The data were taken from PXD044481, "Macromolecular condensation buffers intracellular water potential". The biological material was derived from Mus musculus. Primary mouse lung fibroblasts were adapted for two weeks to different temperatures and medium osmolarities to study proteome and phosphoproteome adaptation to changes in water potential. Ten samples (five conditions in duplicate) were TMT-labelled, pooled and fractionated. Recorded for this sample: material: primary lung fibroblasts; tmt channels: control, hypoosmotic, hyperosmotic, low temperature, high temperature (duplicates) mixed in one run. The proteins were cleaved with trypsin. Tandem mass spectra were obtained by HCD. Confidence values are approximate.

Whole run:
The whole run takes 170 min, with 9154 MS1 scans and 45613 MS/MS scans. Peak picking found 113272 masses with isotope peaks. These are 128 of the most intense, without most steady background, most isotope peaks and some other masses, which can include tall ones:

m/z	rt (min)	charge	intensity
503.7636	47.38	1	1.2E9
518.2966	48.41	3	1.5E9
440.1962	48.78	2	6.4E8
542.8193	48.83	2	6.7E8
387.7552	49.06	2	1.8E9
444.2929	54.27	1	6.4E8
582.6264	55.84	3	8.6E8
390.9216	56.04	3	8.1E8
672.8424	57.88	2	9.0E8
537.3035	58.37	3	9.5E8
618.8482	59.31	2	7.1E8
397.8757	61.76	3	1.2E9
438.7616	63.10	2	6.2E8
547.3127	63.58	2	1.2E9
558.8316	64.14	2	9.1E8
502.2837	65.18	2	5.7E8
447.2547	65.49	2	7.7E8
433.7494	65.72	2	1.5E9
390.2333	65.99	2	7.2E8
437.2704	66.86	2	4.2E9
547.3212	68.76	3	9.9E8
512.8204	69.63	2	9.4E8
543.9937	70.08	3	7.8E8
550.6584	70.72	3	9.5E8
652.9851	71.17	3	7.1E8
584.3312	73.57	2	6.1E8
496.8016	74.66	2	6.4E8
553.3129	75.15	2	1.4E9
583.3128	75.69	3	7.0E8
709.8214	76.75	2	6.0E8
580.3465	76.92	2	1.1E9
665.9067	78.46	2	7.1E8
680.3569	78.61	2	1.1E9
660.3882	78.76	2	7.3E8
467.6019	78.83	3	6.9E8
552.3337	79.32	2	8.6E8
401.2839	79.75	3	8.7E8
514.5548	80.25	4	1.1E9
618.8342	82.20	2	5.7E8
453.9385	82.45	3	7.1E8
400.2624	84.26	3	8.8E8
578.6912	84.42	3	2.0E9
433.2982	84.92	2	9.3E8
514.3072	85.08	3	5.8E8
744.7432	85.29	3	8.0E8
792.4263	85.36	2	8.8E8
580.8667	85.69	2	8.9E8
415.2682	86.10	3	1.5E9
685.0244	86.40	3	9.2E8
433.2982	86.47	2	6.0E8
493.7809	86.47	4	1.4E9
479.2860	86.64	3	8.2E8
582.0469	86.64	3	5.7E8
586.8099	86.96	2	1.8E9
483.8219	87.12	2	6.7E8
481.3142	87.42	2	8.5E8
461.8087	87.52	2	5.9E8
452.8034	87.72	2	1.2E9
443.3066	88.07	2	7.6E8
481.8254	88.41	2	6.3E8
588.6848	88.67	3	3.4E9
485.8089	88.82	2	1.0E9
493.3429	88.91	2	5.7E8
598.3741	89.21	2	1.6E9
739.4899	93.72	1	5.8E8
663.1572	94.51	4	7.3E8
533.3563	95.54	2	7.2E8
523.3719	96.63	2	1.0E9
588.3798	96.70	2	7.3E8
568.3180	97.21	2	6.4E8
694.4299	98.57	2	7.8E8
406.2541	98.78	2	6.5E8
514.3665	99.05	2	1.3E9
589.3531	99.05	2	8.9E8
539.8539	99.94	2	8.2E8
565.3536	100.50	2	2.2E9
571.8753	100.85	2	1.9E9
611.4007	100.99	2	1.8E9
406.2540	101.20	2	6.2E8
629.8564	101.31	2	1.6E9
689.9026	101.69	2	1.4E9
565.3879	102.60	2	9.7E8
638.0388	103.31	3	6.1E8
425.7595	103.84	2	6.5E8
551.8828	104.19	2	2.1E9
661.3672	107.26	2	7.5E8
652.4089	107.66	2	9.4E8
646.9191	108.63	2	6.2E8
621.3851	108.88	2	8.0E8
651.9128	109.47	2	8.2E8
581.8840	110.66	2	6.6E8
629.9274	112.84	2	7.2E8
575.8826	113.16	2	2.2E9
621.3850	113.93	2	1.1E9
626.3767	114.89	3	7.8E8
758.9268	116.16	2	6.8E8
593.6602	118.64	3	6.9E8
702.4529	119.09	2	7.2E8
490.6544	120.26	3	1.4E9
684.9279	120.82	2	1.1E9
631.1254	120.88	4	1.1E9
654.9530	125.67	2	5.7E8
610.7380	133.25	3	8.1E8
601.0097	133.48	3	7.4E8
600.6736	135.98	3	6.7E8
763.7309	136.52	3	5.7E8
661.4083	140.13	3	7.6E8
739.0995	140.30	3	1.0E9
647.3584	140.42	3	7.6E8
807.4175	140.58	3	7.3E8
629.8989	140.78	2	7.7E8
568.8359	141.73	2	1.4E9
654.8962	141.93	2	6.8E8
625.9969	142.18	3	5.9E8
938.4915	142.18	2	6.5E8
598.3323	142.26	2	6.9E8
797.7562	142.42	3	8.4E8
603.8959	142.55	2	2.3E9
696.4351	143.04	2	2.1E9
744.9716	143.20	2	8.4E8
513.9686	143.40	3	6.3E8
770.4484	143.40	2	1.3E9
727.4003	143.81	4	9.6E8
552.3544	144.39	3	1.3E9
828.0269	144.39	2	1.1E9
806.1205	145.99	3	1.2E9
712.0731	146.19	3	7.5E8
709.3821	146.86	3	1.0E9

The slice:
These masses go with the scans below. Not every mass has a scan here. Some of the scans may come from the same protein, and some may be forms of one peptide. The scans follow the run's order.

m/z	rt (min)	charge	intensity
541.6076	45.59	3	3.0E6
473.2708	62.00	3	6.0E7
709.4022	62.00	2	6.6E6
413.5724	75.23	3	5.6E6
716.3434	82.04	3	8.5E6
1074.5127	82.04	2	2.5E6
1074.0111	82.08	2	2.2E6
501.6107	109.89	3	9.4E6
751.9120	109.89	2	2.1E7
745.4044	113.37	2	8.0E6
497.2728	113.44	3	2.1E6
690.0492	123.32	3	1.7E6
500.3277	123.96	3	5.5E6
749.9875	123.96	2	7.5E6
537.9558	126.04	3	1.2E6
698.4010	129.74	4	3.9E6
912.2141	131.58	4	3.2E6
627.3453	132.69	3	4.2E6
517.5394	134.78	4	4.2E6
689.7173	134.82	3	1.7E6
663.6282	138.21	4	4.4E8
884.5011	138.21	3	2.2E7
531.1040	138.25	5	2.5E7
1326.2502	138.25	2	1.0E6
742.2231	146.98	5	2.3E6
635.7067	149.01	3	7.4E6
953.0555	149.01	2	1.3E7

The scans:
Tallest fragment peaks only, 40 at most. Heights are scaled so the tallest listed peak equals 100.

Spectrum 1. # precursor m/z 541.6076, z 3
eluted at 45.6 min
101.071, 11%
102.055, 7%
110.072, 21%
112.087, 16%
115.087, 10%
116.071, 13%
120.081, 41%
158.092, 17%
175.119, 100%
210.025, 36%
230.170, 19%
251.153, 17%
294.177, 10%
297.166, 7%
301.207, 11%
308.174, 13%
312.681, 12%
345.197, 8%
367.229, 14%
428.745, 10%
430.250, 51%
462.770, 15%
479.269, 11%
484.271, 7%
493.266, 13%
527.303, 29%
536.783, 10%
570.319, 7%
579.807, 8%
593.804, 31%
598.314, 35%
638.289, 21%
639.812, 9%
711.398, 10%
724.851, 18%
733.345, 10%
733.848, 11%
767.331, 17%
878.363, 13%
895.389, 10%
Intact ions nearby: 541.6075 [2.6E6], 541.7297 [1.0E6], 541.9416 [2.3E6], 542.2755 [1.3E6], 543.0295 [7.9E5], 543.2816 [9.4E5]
Call: (+229.16)-DRNIQESNFDR
Probability correct: 99%
From: Transmembrane emp24 domain-containing protein 5 (Tmed5, Q9CXE7)
Ions assigned: 175.119 [y1]; 120.081 [Imm-F]; 598.314 [b3-17]; 593.804 [b8^2]; 638.289 [y5]; 230.170 [whole tag]; 724.851 [b10^2]; 767.331 [y6]; 251.153 [b2^2]; 158.092 [y1-17]; 112.087 [Imm-R-17]; 493.266 [b6^2]; 878.363 [y7-17]; 308.174 [b3^2]; 101.071 [Imm-Q]; 536.783 [b7^2]; 428.745 [b5^2]; 711.398 [b4-17]; 895.389 [y7]; 639.812 [y10^2]; 345.197 [b1]; 102.055 [Imm-E]; 484.271 [b2-17]

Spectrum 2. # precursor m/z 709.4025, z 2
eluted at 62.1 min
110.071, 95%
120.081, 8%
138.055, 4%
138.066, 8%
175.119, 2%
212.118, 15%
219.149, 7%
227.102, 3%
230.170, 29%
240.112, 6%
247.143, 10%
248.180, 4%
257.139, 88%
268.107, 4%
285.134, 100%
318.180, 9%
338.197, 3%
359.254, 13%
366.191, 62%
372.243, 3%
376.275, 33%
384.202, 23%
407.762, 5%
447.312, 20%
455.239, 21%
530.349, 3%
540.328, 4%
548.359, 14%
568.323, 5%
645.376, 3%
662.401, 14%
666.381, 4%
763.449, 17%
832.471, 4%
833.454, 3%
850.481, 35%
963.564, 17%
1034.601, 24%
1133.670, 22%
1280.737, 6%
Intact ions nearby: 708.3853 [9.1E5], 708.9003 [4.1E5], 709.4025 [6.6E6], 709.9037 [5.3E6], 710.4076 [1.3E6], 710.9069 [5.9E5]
Call: HFVALSTNTAK(+229.16)
Probability correct: 99%
From: Glucose-6-phosphate isomerase (Gpi, P06745)
Ions assigned: 285.134 [b2]; 110.071 [Imm-H]; 257.139 [a2]; 366.191 [b3-18]; 850.481 [y6]; 376.275 [y1]; 230.170 [whole tag]; 1034.601 [y8]; 384.202 [b3]; 1133.670 [y9]; 455.239 [b4]; 447.312 [y2]; 763.449 [y5]; 963.564 [y7]; 662.401 [y4]; 548.359 [y3]; 247.143 [internal FV]; 318.180 [internal FVA]; 120.081 [Imm-F]; 219.149 [internal FV-28]; 1280.737 [y10]; 568.323 [b5]; 540.328 [a5]; 832.471 [y6-18]; 645.376 [y4-17]; 833.454 [y6-17]; 530.349 [y3-18]

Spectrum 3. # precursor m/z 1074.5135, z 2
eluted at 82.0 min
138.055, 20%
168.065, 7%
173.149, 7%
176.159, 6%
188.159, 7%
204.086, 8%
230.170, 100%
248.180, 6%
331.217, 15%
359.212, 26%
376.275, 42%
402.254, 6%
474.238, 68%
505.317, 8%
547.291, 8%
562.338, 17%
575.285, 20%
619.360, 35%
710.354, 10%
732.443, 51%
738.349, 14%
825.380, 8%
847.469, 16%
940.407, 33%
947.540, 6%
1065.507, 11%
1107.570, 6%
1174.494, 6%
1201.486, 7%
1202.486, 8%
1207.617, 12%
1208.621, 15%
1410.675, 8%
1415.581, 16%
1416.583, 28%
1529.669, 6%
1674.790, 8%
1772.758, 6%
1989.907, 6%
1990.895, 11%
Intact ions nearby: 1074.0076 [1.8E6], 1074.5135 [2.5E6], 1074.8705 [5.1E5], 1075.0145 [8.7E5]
Call: (+229.16)-EDTYSDTC(+57.02)VDLGGEK(+229.16) via the M+1 peak
Probability correct: 99%
From: Nuclear pore complex protein Nup133 (Nup133, Q8R0G9)
Ions assigned: 230.170 [whole tag]; 474.238 [b2]; 732.443 [y5]; 376.275 [y1]; 619.360 [y4]; 940.407 [b6]; 1416.583 [b10+i]; 359.212 [b1]; 575.285 [b3]; 562.338 [y3]; 847.469 [y6]; 1415.581 [b10]; 331.217 [a1]; 1208.621 [y9+i]; 738.349 [b4]; 1207.617 [y9]; 1065.507 [prec-17^2]; 710.354 [a4]; 1202.486 [b8+i]; 825.380 [b5]; 547.291 [a3]; 505.317 [y2]; 1201.486 [b8]

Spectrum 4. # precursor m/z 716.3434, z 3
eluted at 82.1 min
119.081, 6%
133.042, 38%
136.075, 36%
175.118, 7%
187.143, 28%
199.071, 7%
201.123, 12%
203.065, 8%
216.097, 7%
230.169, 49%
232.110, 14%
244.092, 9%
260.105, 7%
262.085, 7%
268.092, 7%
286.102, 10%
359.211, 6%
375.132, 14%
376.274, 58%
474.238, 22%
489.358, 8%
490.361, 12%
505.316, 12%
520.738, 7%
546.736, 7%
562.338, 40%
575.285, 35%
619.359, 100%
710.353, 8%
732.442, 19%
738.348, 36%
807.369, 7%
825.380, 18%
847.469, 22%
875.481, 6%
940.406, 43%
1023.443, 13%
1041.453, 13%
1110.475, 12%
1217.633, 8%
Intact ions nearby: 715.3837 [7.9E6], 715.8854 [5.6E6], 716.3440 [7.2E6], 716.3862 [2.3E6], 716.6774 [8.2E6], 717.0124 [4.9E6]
Call: (+229.16)-EDTYSDTC(+57.02)VDLGGEK(+229.16)
Probability correct: 99%
From: Nuclear pore complex protein Nup133 (Nup133, Q8R0G9)
Ions assigned: 619.359 [y4]; 376.274 [y1]; 230.169 [whole tag]; 940.406 [b6]; 562.338 [y3]; 133.042 [Imm-C(cam)]; 738.348 [b4]; 136.075 [Imm-Y]; 575.285 [b3]; 847.469 [y6]; 474.238 [b2]; 732.442 [y5]; 825.380 [b5]; 232.110 [internal C(+57.02)V-28]; 375.132 [internal C(+57.02)VD]; 1023.443 [b7-18]; 1041.453 [b7]; 505.316 [y2]; 244.092 [internal GGE]; 710.353 [a4]; 203.065 [internal SD]; 807.369 [b5-18]; 260.105 [internal C(+57.02)V]; 262.085 [internal TC(+57.02)]; 359.211 [b1]

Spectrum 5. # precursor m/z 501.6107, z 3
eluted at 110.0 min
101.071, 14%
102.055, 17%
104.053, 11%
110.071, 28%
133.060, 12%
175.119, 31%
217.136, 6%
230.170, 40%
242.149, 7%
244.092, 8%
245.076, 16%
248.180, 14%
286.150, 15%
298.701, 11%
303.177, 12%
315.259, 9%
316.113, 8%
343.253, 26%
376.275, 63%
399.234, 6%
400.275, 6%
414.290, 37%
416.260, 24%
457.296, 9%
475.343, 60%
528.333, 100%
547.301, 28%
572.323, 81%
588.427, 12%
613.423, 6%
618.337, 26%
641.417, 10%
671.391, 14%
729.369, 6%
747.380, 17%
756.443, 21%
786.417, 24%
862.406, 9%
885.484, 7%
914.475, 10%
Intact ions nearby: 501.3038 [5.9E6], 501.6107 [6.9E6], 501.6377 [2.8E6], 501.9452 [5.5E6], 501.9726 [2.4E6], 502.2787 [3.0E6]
Call: (+229.16)-LANIDEAMLQR
Probability correct: 99%
From: Arginine--tRNA ligase, cytoplasmic (Rars1, Q9D0I9)
Ions assigned: 528.333 [b3]; 230.170 [whole tag]; 414.290 [b2]; 175.119 [y1]; 547.301 [y4]; 343.253 [b1]; 618.337 [y5]; 416.260 [y3]; 756.443 [b5]; 102.055 [Imm-E]; 747.380 [y6]; 245.076 [internal DE]; 286.150 [y2-17]; 101.071 [Imm-Q]; 303.177 [y2]; 104.053 [Imm-M]; 641.417 [b4]; 862.406 [y7]; 315.259 [a1]; 316.113 [internal DEA]; 885.484 [b6]; 242.149 [internal LQ]; 729.369 [y6-18]; 613.423 [a4]; 399.234 [y3-17]

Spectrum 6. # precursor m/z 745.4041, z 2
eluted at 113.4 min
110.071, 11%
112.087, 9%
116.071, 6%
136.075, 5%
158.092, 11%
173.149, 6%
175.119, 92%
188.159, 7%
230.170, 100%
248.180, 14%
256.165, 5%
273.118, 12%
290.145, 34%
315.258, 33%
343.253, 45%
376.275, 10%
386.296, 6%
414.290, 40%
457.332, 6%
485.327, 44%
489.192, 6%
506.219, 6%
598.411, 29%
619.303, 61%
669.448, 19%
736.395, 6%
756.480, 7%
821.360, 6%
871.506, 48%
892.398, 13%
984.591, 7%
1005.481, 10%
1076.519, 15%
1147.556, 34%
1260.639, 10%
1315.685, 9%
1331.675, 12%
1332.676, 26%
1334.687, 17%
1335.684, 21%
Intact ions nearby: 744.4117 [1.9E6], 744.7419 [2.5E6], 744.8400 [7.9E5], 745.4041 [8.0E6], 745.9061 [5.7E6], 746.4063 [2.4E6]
Call: (+229.16)-LAALASDISEDR
Probability correct: 99%
From: Nuclear pore complex protein Nup133 (Nup133, Q8R0G9)
Ions assigned: 230.170 [whole tag]; 175.119 [y1]; 619.303 [y5]; 871.506 [b7]; 343.253 [b1]; 485.327 [b3]; 414.290 [b2]; 290.145 [y2]; 1147.556 [y11]; 315.258 [a1]; 598.411 [b4]; 669.448 [b5]; 1076.519 [y10]; 892.398 [y8]; 273.118 [y2-17]; 158.092 [y1-17]; 1005.481 [y9]; 112.087 [Imm-R-17]; 1315.685 [b11]; 984.591 [b8]; 756.480 [b6]; 489.192 [y4-17]; 457.332 [a3]; 821.360 [y7]; 386.296 [a2]; 736.395 [prec-18^2]; 506.219 [y4]; 256.165 [internal AAL]

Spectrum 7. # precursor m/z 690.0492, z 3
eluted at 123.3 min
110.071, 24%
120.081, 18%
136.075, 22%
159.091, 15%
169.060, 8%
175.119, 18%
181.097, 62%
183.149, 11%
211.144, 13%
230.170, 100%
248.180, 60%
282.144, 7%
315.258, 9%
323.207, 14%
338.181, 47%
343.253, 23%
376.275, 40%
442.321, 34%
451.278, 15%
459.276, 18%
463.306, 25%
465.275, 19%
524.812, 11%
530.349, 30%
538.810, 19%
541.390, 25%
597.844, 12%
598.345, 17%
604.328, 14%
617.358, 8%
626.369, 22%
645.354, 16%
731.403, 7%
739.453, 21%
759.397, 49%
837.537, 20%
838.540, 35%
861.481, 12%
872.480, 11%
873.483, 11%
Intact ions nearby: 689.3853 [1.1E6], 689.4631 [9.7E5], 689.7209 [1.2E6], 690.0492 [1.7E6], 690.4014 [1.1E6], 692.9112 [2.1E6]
Call: no peptide assigned

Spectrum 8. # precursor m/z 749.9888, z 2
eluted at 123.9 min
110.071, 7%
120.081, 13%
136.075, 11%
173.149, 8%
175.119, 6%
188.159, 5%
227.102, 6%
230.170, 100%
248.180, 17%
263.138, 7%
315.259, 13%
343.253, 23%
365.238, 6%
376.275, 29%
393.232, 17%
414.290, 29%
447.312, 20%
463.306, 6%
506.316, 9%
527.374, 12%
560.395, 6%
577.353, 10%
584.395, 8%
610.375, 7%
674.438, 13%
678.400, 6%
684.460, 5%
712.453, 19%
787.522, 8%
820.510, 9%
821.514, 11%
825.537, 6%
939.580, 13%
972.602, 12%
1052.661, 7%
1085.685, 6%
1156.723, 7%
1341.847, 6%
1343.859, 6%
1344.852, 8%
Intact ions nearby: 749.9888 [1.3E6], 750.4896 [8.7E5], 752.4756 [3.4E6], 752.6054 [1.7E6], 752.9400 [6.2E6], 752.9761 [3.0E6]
Call: (+229.16)-LALGQINIAK(+229.16)
Probability correct: 99%
From: GTP-binding protein 4 (Gtpbp4, Q99ME9)
Ions assigned: 230.170 [whole tag]; 414.290 [b2]; 376.275 [y1]; 343.253 [b1]; 447.312 [y2]; 712.453 [b5]; 939.580 [b7]; 674.438 [y4]; 315.259 [a1]; 972.602 [y7]; 527.374 [b3]; 584.395 [b4]; 787.522 [y5]; 1156.723 [y9]; 1052.661 [b8]; 825.537 [b6]; 560.395 [y3]; 1085.685 [y8]; 684.460 [a5]

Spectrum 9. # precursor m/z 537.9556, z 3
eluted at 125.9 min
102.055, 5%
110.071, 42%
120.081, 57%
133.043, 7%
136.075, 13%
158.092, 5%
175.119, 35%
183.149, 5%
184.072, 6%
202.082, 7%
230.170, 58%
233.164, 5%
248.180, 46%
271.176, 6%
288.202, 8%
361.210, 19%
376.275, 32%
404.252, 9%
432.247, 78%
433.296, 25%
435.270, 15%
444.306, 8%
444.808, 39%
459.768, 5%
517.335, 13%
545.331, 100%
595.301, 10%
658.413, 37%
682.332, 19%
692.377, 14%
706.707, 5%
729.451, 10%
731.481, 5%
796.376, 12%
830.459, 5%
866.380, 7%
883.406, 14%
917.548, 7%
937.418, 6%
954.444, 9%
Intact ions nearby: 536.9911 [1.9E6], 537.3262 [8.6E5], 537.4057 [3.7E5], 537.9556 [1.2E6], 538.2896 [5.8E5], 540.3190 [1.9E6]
Call: (+229.16)-MALLASNSC(+57.02)FIR
Probability correct: 99%
From: Protein FRG1 (Frg1, P97376)
Ions assigned: 545.331 [b3]; 432.247 [b2]; 230.170 [whole tag]; 120.081 [Imm-F]; 658.413 [b4]; 175.119 [y1]; 361.210 [b1]; 682.332 [y5]; 435.270 [y3]; 883.406 [y7]; 517.335 [a3]; 796.376 [y6]; 729.451 [b5]; 595.301 [y4]; 404.252 [a2]; 954.444 [y8]; 288.202 [y2]; 202.082 [internal SN]; 866.380 [y7-17]; 133.043 [Imm-C(cam)]; 937.418 [y8-17]; 184.072 [internal SN-18]; 271.176 [y2-17]; 158.092 [y1-17]

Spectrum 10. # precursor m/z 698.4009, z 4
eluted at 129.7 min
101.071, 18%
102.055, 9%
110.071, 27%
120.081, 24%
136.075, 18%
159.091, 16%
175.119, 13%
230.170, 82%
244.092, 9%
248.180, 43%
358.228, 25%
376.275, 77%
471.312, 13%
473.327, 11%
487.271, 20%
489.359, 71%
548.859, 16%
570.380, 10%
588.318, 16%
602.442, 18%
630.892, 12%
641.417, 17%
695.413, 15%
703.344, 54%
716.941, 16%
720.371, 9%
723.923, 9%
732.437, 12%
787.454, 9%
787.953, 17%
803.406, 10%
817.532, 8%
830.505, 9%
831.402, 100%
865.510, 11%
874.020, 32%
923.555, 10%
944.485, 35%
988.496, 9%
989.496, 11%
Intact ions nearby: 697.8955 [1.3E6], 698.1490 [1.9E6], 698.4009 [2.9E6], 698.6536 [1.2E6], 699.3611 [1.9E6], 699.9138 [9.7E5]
Call: (+229.16)-QETDQLVSNLK(+229.16)EENTLLK(+229.16) via the M+1 peak
Probability correct: 99%
From: Unconventional myosin-Va (Myo5a, Q99104)
Ions assigned: 831.402 [b5]; 230.170 [whole tag]; 376.275 [y1]; 489.359 [y2]; 703.344 [b4]; 944.485 [b6]; 874.020 [y11^2]; 358.228 [b1]; 487.271 [b2]; 101.071 [Imm-Q]; 602.442 [y3]; 588.318 [b3]; 716.941 [y8^2]; 865.510 [y11-17^2]; 803.406 [a5]; 923.555 [y12^2]; 830.505 [y10^2]; 102.055 [Imm-E]; 244.092 [internal DQ]; 817.532 [y5]

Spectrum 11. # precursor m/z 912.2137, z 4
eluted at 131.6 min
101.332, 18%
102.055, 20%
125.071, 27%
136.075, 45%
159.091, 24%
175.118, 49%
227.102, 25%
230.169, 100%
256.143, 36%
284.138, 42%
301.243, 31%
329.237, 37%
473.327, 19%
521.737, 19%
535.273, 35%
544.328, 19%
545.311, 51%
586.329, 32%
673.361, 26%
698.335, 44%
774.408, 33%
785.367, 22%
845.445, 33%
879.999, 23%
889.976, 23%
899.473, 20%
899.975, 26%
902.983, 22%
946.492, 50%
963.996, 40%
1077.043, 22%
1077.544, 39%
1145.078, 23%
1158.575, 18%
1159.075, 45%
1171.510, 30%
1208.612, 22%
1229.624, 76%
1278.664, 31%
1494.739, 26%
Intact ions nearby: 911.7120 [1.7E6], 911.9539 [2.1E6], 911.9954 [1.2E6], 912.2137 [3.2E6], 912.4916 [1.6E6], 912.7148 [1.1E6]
Call: (+229.16)-SSMYSQEEVLGK(+229.16)EPEYVPWTATSGPSGIR via the M+2 peak
Probability correct: 99%
From: Nuclear pore complex protein Nup133 (Nup133, Q8R0G9)
Ions assigned: 230.169 [whole tag]; 1229.624 [y12]; 946.492 [y10]; 175.118 [y1]; 1159.075 [b16^2+i]; 136.075 [Imm-Y]; 698.335 [b4]; 284.138 [internal PW]; 963.996 [b13^2]; 1077.544 [b15^2+i]; 256.143 [internal PW-28]; 535.273 [b3]; 774.408 [y8]; 845.445 [y9]; 586.329 [y6]; 1171.510 [b8]; 673.361 [y7]; 899.975 [b12^2+i]; 227.102 [internal EP]; 159.091 [Imm-W]; 1077.043 [b15^2]; 785.367 [b5]; 899.473 [b12^2]; 102.055 [Imm-E]; 544.328 [internal GK(+229.16)E]; 1158.575 [b16^2]

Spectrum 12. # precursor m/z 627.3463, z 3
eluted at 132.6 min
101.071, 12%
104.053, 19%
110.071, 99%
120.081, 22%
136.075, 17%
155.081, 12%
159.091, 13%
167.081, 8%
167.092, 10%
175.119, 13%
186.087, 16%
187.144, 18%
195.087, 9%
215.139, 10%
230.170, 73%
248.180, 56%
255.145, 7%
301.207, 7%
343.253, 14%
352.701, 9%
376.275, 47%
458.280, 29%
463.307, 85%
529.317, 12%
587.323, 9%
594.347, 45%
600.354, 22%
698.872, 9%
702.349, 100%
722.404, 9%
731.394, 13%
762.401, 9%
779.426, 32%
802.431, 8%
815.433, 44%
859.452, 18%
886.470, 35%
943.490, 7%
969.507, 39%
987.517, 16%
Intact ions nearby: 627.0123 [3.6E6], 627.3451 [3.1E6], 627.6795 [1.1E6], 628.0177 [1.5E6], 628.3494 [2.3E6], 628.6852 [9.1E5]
Call: (+229.16)-LDEDLATLGQMSK(+229.16) via the M+1 peak
Probability correct: 99%
From: Rho guanine nucleotide exchange factor 17 (Arhgef17, Q80U35)
Ions assigned: 702.349 [b4]; 463.307 [y2]; 230.170 [whole tag]; 376.275 [y1]; 594.347 [y3]; 815.433 [b5]; 969.507 [b7-18]; 886.470 [b6]; 779.426 [y5]; 458.280 [b2]; 104.053 [Imm-M]; 187.144 [internal TL-28]; 987.517 [b7]; 186.087 [internal GQ]; 343.253 [b1]; 101.071 [Imm-Q]; 215.139 [internal TL]; 587.323 [b3]; 762.401 [y5-17]; 722.404 [y4]; 352.701 [y4-18^2]

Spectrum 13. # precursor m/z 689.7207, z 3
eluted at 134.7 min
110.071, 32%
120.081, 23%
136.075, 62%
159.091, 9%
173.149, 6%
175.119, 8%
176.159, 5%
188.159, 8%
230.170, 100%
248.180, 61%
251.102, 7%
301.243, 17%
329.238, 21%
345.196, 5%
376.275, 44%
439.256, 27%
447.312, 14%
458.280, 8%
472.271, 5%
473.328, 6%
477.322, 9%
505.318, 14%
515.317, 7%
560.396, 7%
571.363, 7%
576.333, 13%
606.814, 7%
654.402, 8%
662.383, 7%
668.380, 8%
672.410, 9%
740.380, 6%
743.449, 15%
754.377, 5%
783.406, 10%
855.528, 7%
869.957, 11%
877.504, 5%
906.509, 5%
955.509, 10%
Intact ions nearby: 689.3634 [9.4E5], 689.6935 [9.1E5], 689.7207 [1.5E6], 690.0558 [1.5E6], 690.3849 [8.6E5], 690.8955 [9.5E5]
Call: (+229.16)-VWFVSNIDGTHIAK(+229.16), carrying a sodium ion in place of a proton (+21.982 Da) at an undetermined site
Probability correct: 90%
From: Glucose-6-phosphate isomerase (Gpi, P06745)
Ions assigned: 230.170 [whole tag]; 376.275 [y1]; 110.071 [Imm-H]; 120.081 [Imm-F]; 329.238 [b1]; 301.243 [a1]; 743.449 [b4-18]; 447.312 [y2]; 869.957 [y13^2]; 159.091 [Imm-W]; 560.396 [y3]; 662.383 [b3]; 515.317 [b2]; 855.528 [y6]; 754.377 [b11^2]

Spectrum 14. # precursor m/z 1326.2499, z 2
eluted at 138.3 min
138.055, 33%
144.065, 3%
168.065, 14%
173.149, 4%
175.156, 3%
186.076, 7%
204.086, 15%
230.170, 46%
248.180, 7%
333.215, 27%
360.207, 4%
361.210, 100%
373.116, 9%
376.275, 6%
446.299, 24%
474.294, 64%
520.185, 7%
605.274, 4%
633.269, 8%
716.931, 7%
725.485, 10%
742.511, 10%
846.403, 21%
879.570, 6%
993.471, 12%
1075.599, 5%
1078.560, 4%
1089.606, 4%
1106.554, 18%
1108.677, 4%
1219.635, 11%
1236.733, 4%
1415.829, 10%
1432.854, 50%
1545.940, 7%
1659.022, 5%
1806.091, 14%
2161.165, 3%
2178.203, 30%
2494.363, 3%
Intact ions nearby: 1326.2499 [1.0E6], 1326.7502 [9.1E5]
Call: (+229.16)-MIPC(+57.02)DFLIPVQTQHPIRK(+229.16)
Probability correct: 99%
From: Glucose-6-phosphate isomerase (Gpi, P06745)
Ions assigned: 361.210 [b1]; 474.294 [b2]; 1432.854 [y10]; 230.170 [whole tag]; 2178.203 [y16]; 333.215 [a1]; 446.299 [a2]; 846.403 [b5]; 1106.554 [b7]; 1806.091 [y13]; 993.471 [b6]; 1219.635 [b8]; 1415.829 [y10-17]; 742.511 [y4]; 725.485 [y4-17]; 373.116 [internal PC(+57.02)D]; 633.269 [internal PC(+57.02)DFL]; 716.931 [y10^2]; 1545.940 [y11]; 520.185 [internal PC(+57.02)DF]; 376.275 [y1]; 879.570 [y5]; 1659.022 [y12]; 1089.606 [y16^2]; 1108.677 [y7]; 1078.560 [a7]; 1236.733 [y8]; 2161.165 [y16-17]

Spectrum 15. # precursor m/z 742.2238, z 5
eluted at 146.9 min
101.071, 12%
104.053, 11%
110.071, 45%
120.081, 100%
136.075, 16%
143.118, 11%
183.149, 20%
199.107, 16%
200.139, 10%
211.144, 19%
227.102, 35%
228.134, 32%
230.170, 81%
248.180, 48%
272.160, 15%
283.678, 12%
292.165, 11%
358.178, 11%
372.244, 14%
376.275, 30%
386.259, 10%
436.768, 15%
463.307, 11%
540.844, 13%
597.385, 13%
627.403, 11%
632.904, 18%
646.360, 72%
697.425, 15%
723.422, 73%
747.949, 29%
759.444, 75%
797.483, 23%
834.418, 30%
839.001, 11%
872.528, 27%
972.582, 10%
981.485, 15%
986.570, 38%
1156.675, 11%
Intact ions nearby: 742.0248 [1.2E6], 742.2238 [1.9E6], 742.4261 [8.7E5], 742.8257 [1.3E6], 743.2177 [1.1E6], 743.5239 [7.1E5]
Call: (+229.16)-SITDIINIGIGGSDLGPLM(+15.99)VTEALK(+229.16)PYSK(+229.16) via the M+1 peak
Probability correct: 70%
Close rivals: (+229.16)-SITDIINIGIGGSDLGP(+15.99)LMVTEALK(+229.16)PYSK(+229.16) via the M+1 peak (prob. 30%)
From: Glucose-6-phosphate isomerase (Gpi, P06745)
Ions assigned for the leading candidate: 230.170 [whole tag]; 759.444 [b5]; 723.422 [y4]; 646.360 [b4]; 986.570 [b7]; 228.134 [internal IN]; 376.275 [y1]; 747.949 [y9^2]; 872.528 [b6]; 797.483 [y10^2]; 183.149 [internal PL-28]; 211.144 [internal PL]; 632.904 [y7^2]; 136.075 [Imm-Y]; 697.425 [y8^2]; 540.844 [y5^2]; 597.385 [y6^2]; 358.178 [internal PLM(+15.99)]; 463.307 [y2]; 1156.675 [b9]; 104.053 [Imm-M]; 200.139 [internal IN-28]

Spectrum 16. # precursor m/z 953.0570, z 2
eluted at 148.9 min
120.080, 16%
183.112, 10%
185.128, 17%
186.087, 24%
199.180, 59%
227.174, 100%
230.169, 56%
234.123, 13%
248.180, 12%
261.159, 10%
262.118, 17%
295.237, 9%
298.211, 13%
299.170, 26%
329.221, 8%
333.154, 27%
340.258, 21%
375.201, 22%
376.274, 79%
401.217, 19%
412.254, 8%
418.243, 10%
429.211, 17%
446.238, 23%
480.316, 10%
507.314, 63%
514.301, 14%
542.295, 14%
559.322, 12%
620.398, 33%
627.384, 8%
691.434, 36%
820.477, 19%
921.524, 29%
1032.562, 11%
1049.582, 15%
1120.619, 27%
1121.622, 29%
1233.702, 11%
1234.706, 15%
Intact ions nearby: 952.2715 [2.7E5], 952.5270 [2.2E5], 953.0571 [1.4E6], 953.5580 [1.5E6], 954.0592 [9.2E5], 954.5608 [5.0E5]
Call: ILLANFLAQTEALMK(+229.16)
Probability correct: 99%
From: Glucose-6-phosphate isomerase (Gpi, P06745)
Ions assigned: 227.174 [b2]; 376.274 [y1]; 507.314 [y2]; 199.180 [a2]; 230.169 [whole tag]; 691.434 [y4]; 620.398 [y3]; 1121.622 [y8+i]; 921.524 [y6]; 333.154 [internal ANF]; 1120.619 [y8]; 299.170 [internal LAN]; 186.087 [internal AN]; 446.238 [internal LANF]; 375.201 [internal NFL]; 340.258 [b3]; 820.477 [y5]; 262.118 [internal NF]; 185.128 [internal LA]; 120.080 [Imm-F]; 1049.582 [y7]; 1234.706 [y9+i]; 298.211 [internal LLA]; 234.123 [internal NF-28]; 1233.702 [y9]; 1032.562 [y7-17]; 261.159 [internal FL]; 412.254 [internal LLAN]

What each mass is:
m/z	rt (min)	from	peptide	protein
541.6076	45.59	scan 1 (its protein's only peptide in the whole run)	(+229.16)-DRNIQESNFDR	Tmed5 (rests on one peptide)
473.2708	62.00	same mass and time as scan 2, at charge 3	HFVALSTNTAK(+229.16)	Gpi
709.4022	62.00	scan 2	HFVALSTNTAK(+229.16)	Gpi
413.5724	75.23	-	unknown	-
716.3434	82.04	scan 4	(+229.16)-EDTYSDTC(+57.02)VDLGGEK(+229.16)	Nup133
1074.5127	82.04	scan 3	(+229.16)-EDTYSDTC(+57.02)VDLGGEK(+229.16) via the M+1 peak	Nup133
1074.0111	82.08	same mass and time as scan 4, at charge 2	(+229.16)-EDTYSDTC(+57.02)VDLGGEK(+229.16)	Nup133
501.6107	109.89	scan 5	(+229.16)-LANIDEAMLQR	Rars1
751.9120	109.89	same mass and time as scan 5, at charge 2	(+229.16)-LANIDEAMLQR	Rars1
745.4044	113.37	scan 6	(+229.16)-LAALASDISEDR	Nup133
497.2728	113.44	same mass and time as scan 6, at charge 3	(+229.16)-LAALASDISEDR	Nup133
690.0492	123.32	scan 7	unknown	-
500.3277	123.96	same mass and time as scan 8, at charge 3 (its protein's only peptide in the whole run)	(+229.16)-LALGQINIAK(+229.16)	Gtpbp4 (rests on one peptide)
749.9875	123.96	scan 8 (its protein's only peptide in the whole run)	(+229.16)-LALGQINIAK(+229.16)	Gtpbp4 (rests on one peptide)
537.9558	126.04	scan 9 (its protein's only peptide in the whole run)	(+229.16)-MALLASNSC(+57.02)FIR	Frg1 (rests on one peptide)
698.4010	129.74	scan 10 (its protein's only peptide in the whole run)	(+229.16)-QETDQLVSNLK(+229.16)EENTLLK(+229.16) via the M+1 peak	Myo5a (rests on one peptide)
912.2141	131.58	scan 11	(+229.16)-SSMYSQEEVLGK(+229.16)EPEYVPWTATSGPSGIR via the M+2 peak	Nup133
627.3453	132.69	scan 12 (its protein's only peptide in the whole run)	(+229.16)-LDEDLATLGQMSK(+229.16) via the M+1 peak	Arhgef17 (rests on one peptide)
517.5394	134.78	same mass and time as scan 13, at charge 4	(+229.16)-VWFVSNIDGTHIAK(+229.16), carrying a sodium ion in place of a proton (+21.982 Da) at an undetermined site	Gpi
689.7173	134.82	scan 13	(+229.16)-VWFVSNIDGTHIAK(+229.16), carrying a sodium ion in place of a proton (+21.982 Da) at an undetermined site	Gpi
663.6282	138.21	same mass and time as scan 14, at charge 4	(+229.16)-MIPC(+57.02)DFLIPVQTQHPIRK(+229.16)	Gpi
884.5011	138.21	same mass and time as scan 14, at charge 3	(+229.16)-MIPC(+57.02)DFLIPVQTQHPIRK(+229.16)	Gpi
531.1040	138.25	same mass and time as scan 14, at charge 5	(+229.16)-MIPC(+57.02)DFLIPVQTQHPIRK(+229.16)	Gpi
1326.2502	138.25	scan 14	(+229.16)-MIPC(+57.02)DFLIPVQTQHPIRK(+229.16)	Gpi
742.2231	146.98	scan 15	(+229.16)-SITDIINIGIGGSDLGPLM(+15.99)VTEALK(+229.16)PYSK(+229.16) via the M+1 peak (site uncertain)	Gpi
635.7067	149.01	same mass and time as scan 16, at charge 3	ILLANFLAQTEALMK(+229.16)	Gpi
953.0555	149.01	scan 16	ILLANFLAQTEALMK(+229.16)	Gpi

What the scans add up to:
- Scans 2, 13, 14, 15 and 16: 5 peptides of Glucose-6-phosphate isomerase (Gpi, P06745). These scans cover residues 148-176, 181-194, 242-252, 401-418 and 424-438 of its 558 residues.
- Scans 3, 4, 6 and 11: 3 peptides of Nuclear pore complex protein Nup133 (Nup133, Q8R0G9). These scans cover residues 192-206, 746-774 and 975-986 of its 1155 residues.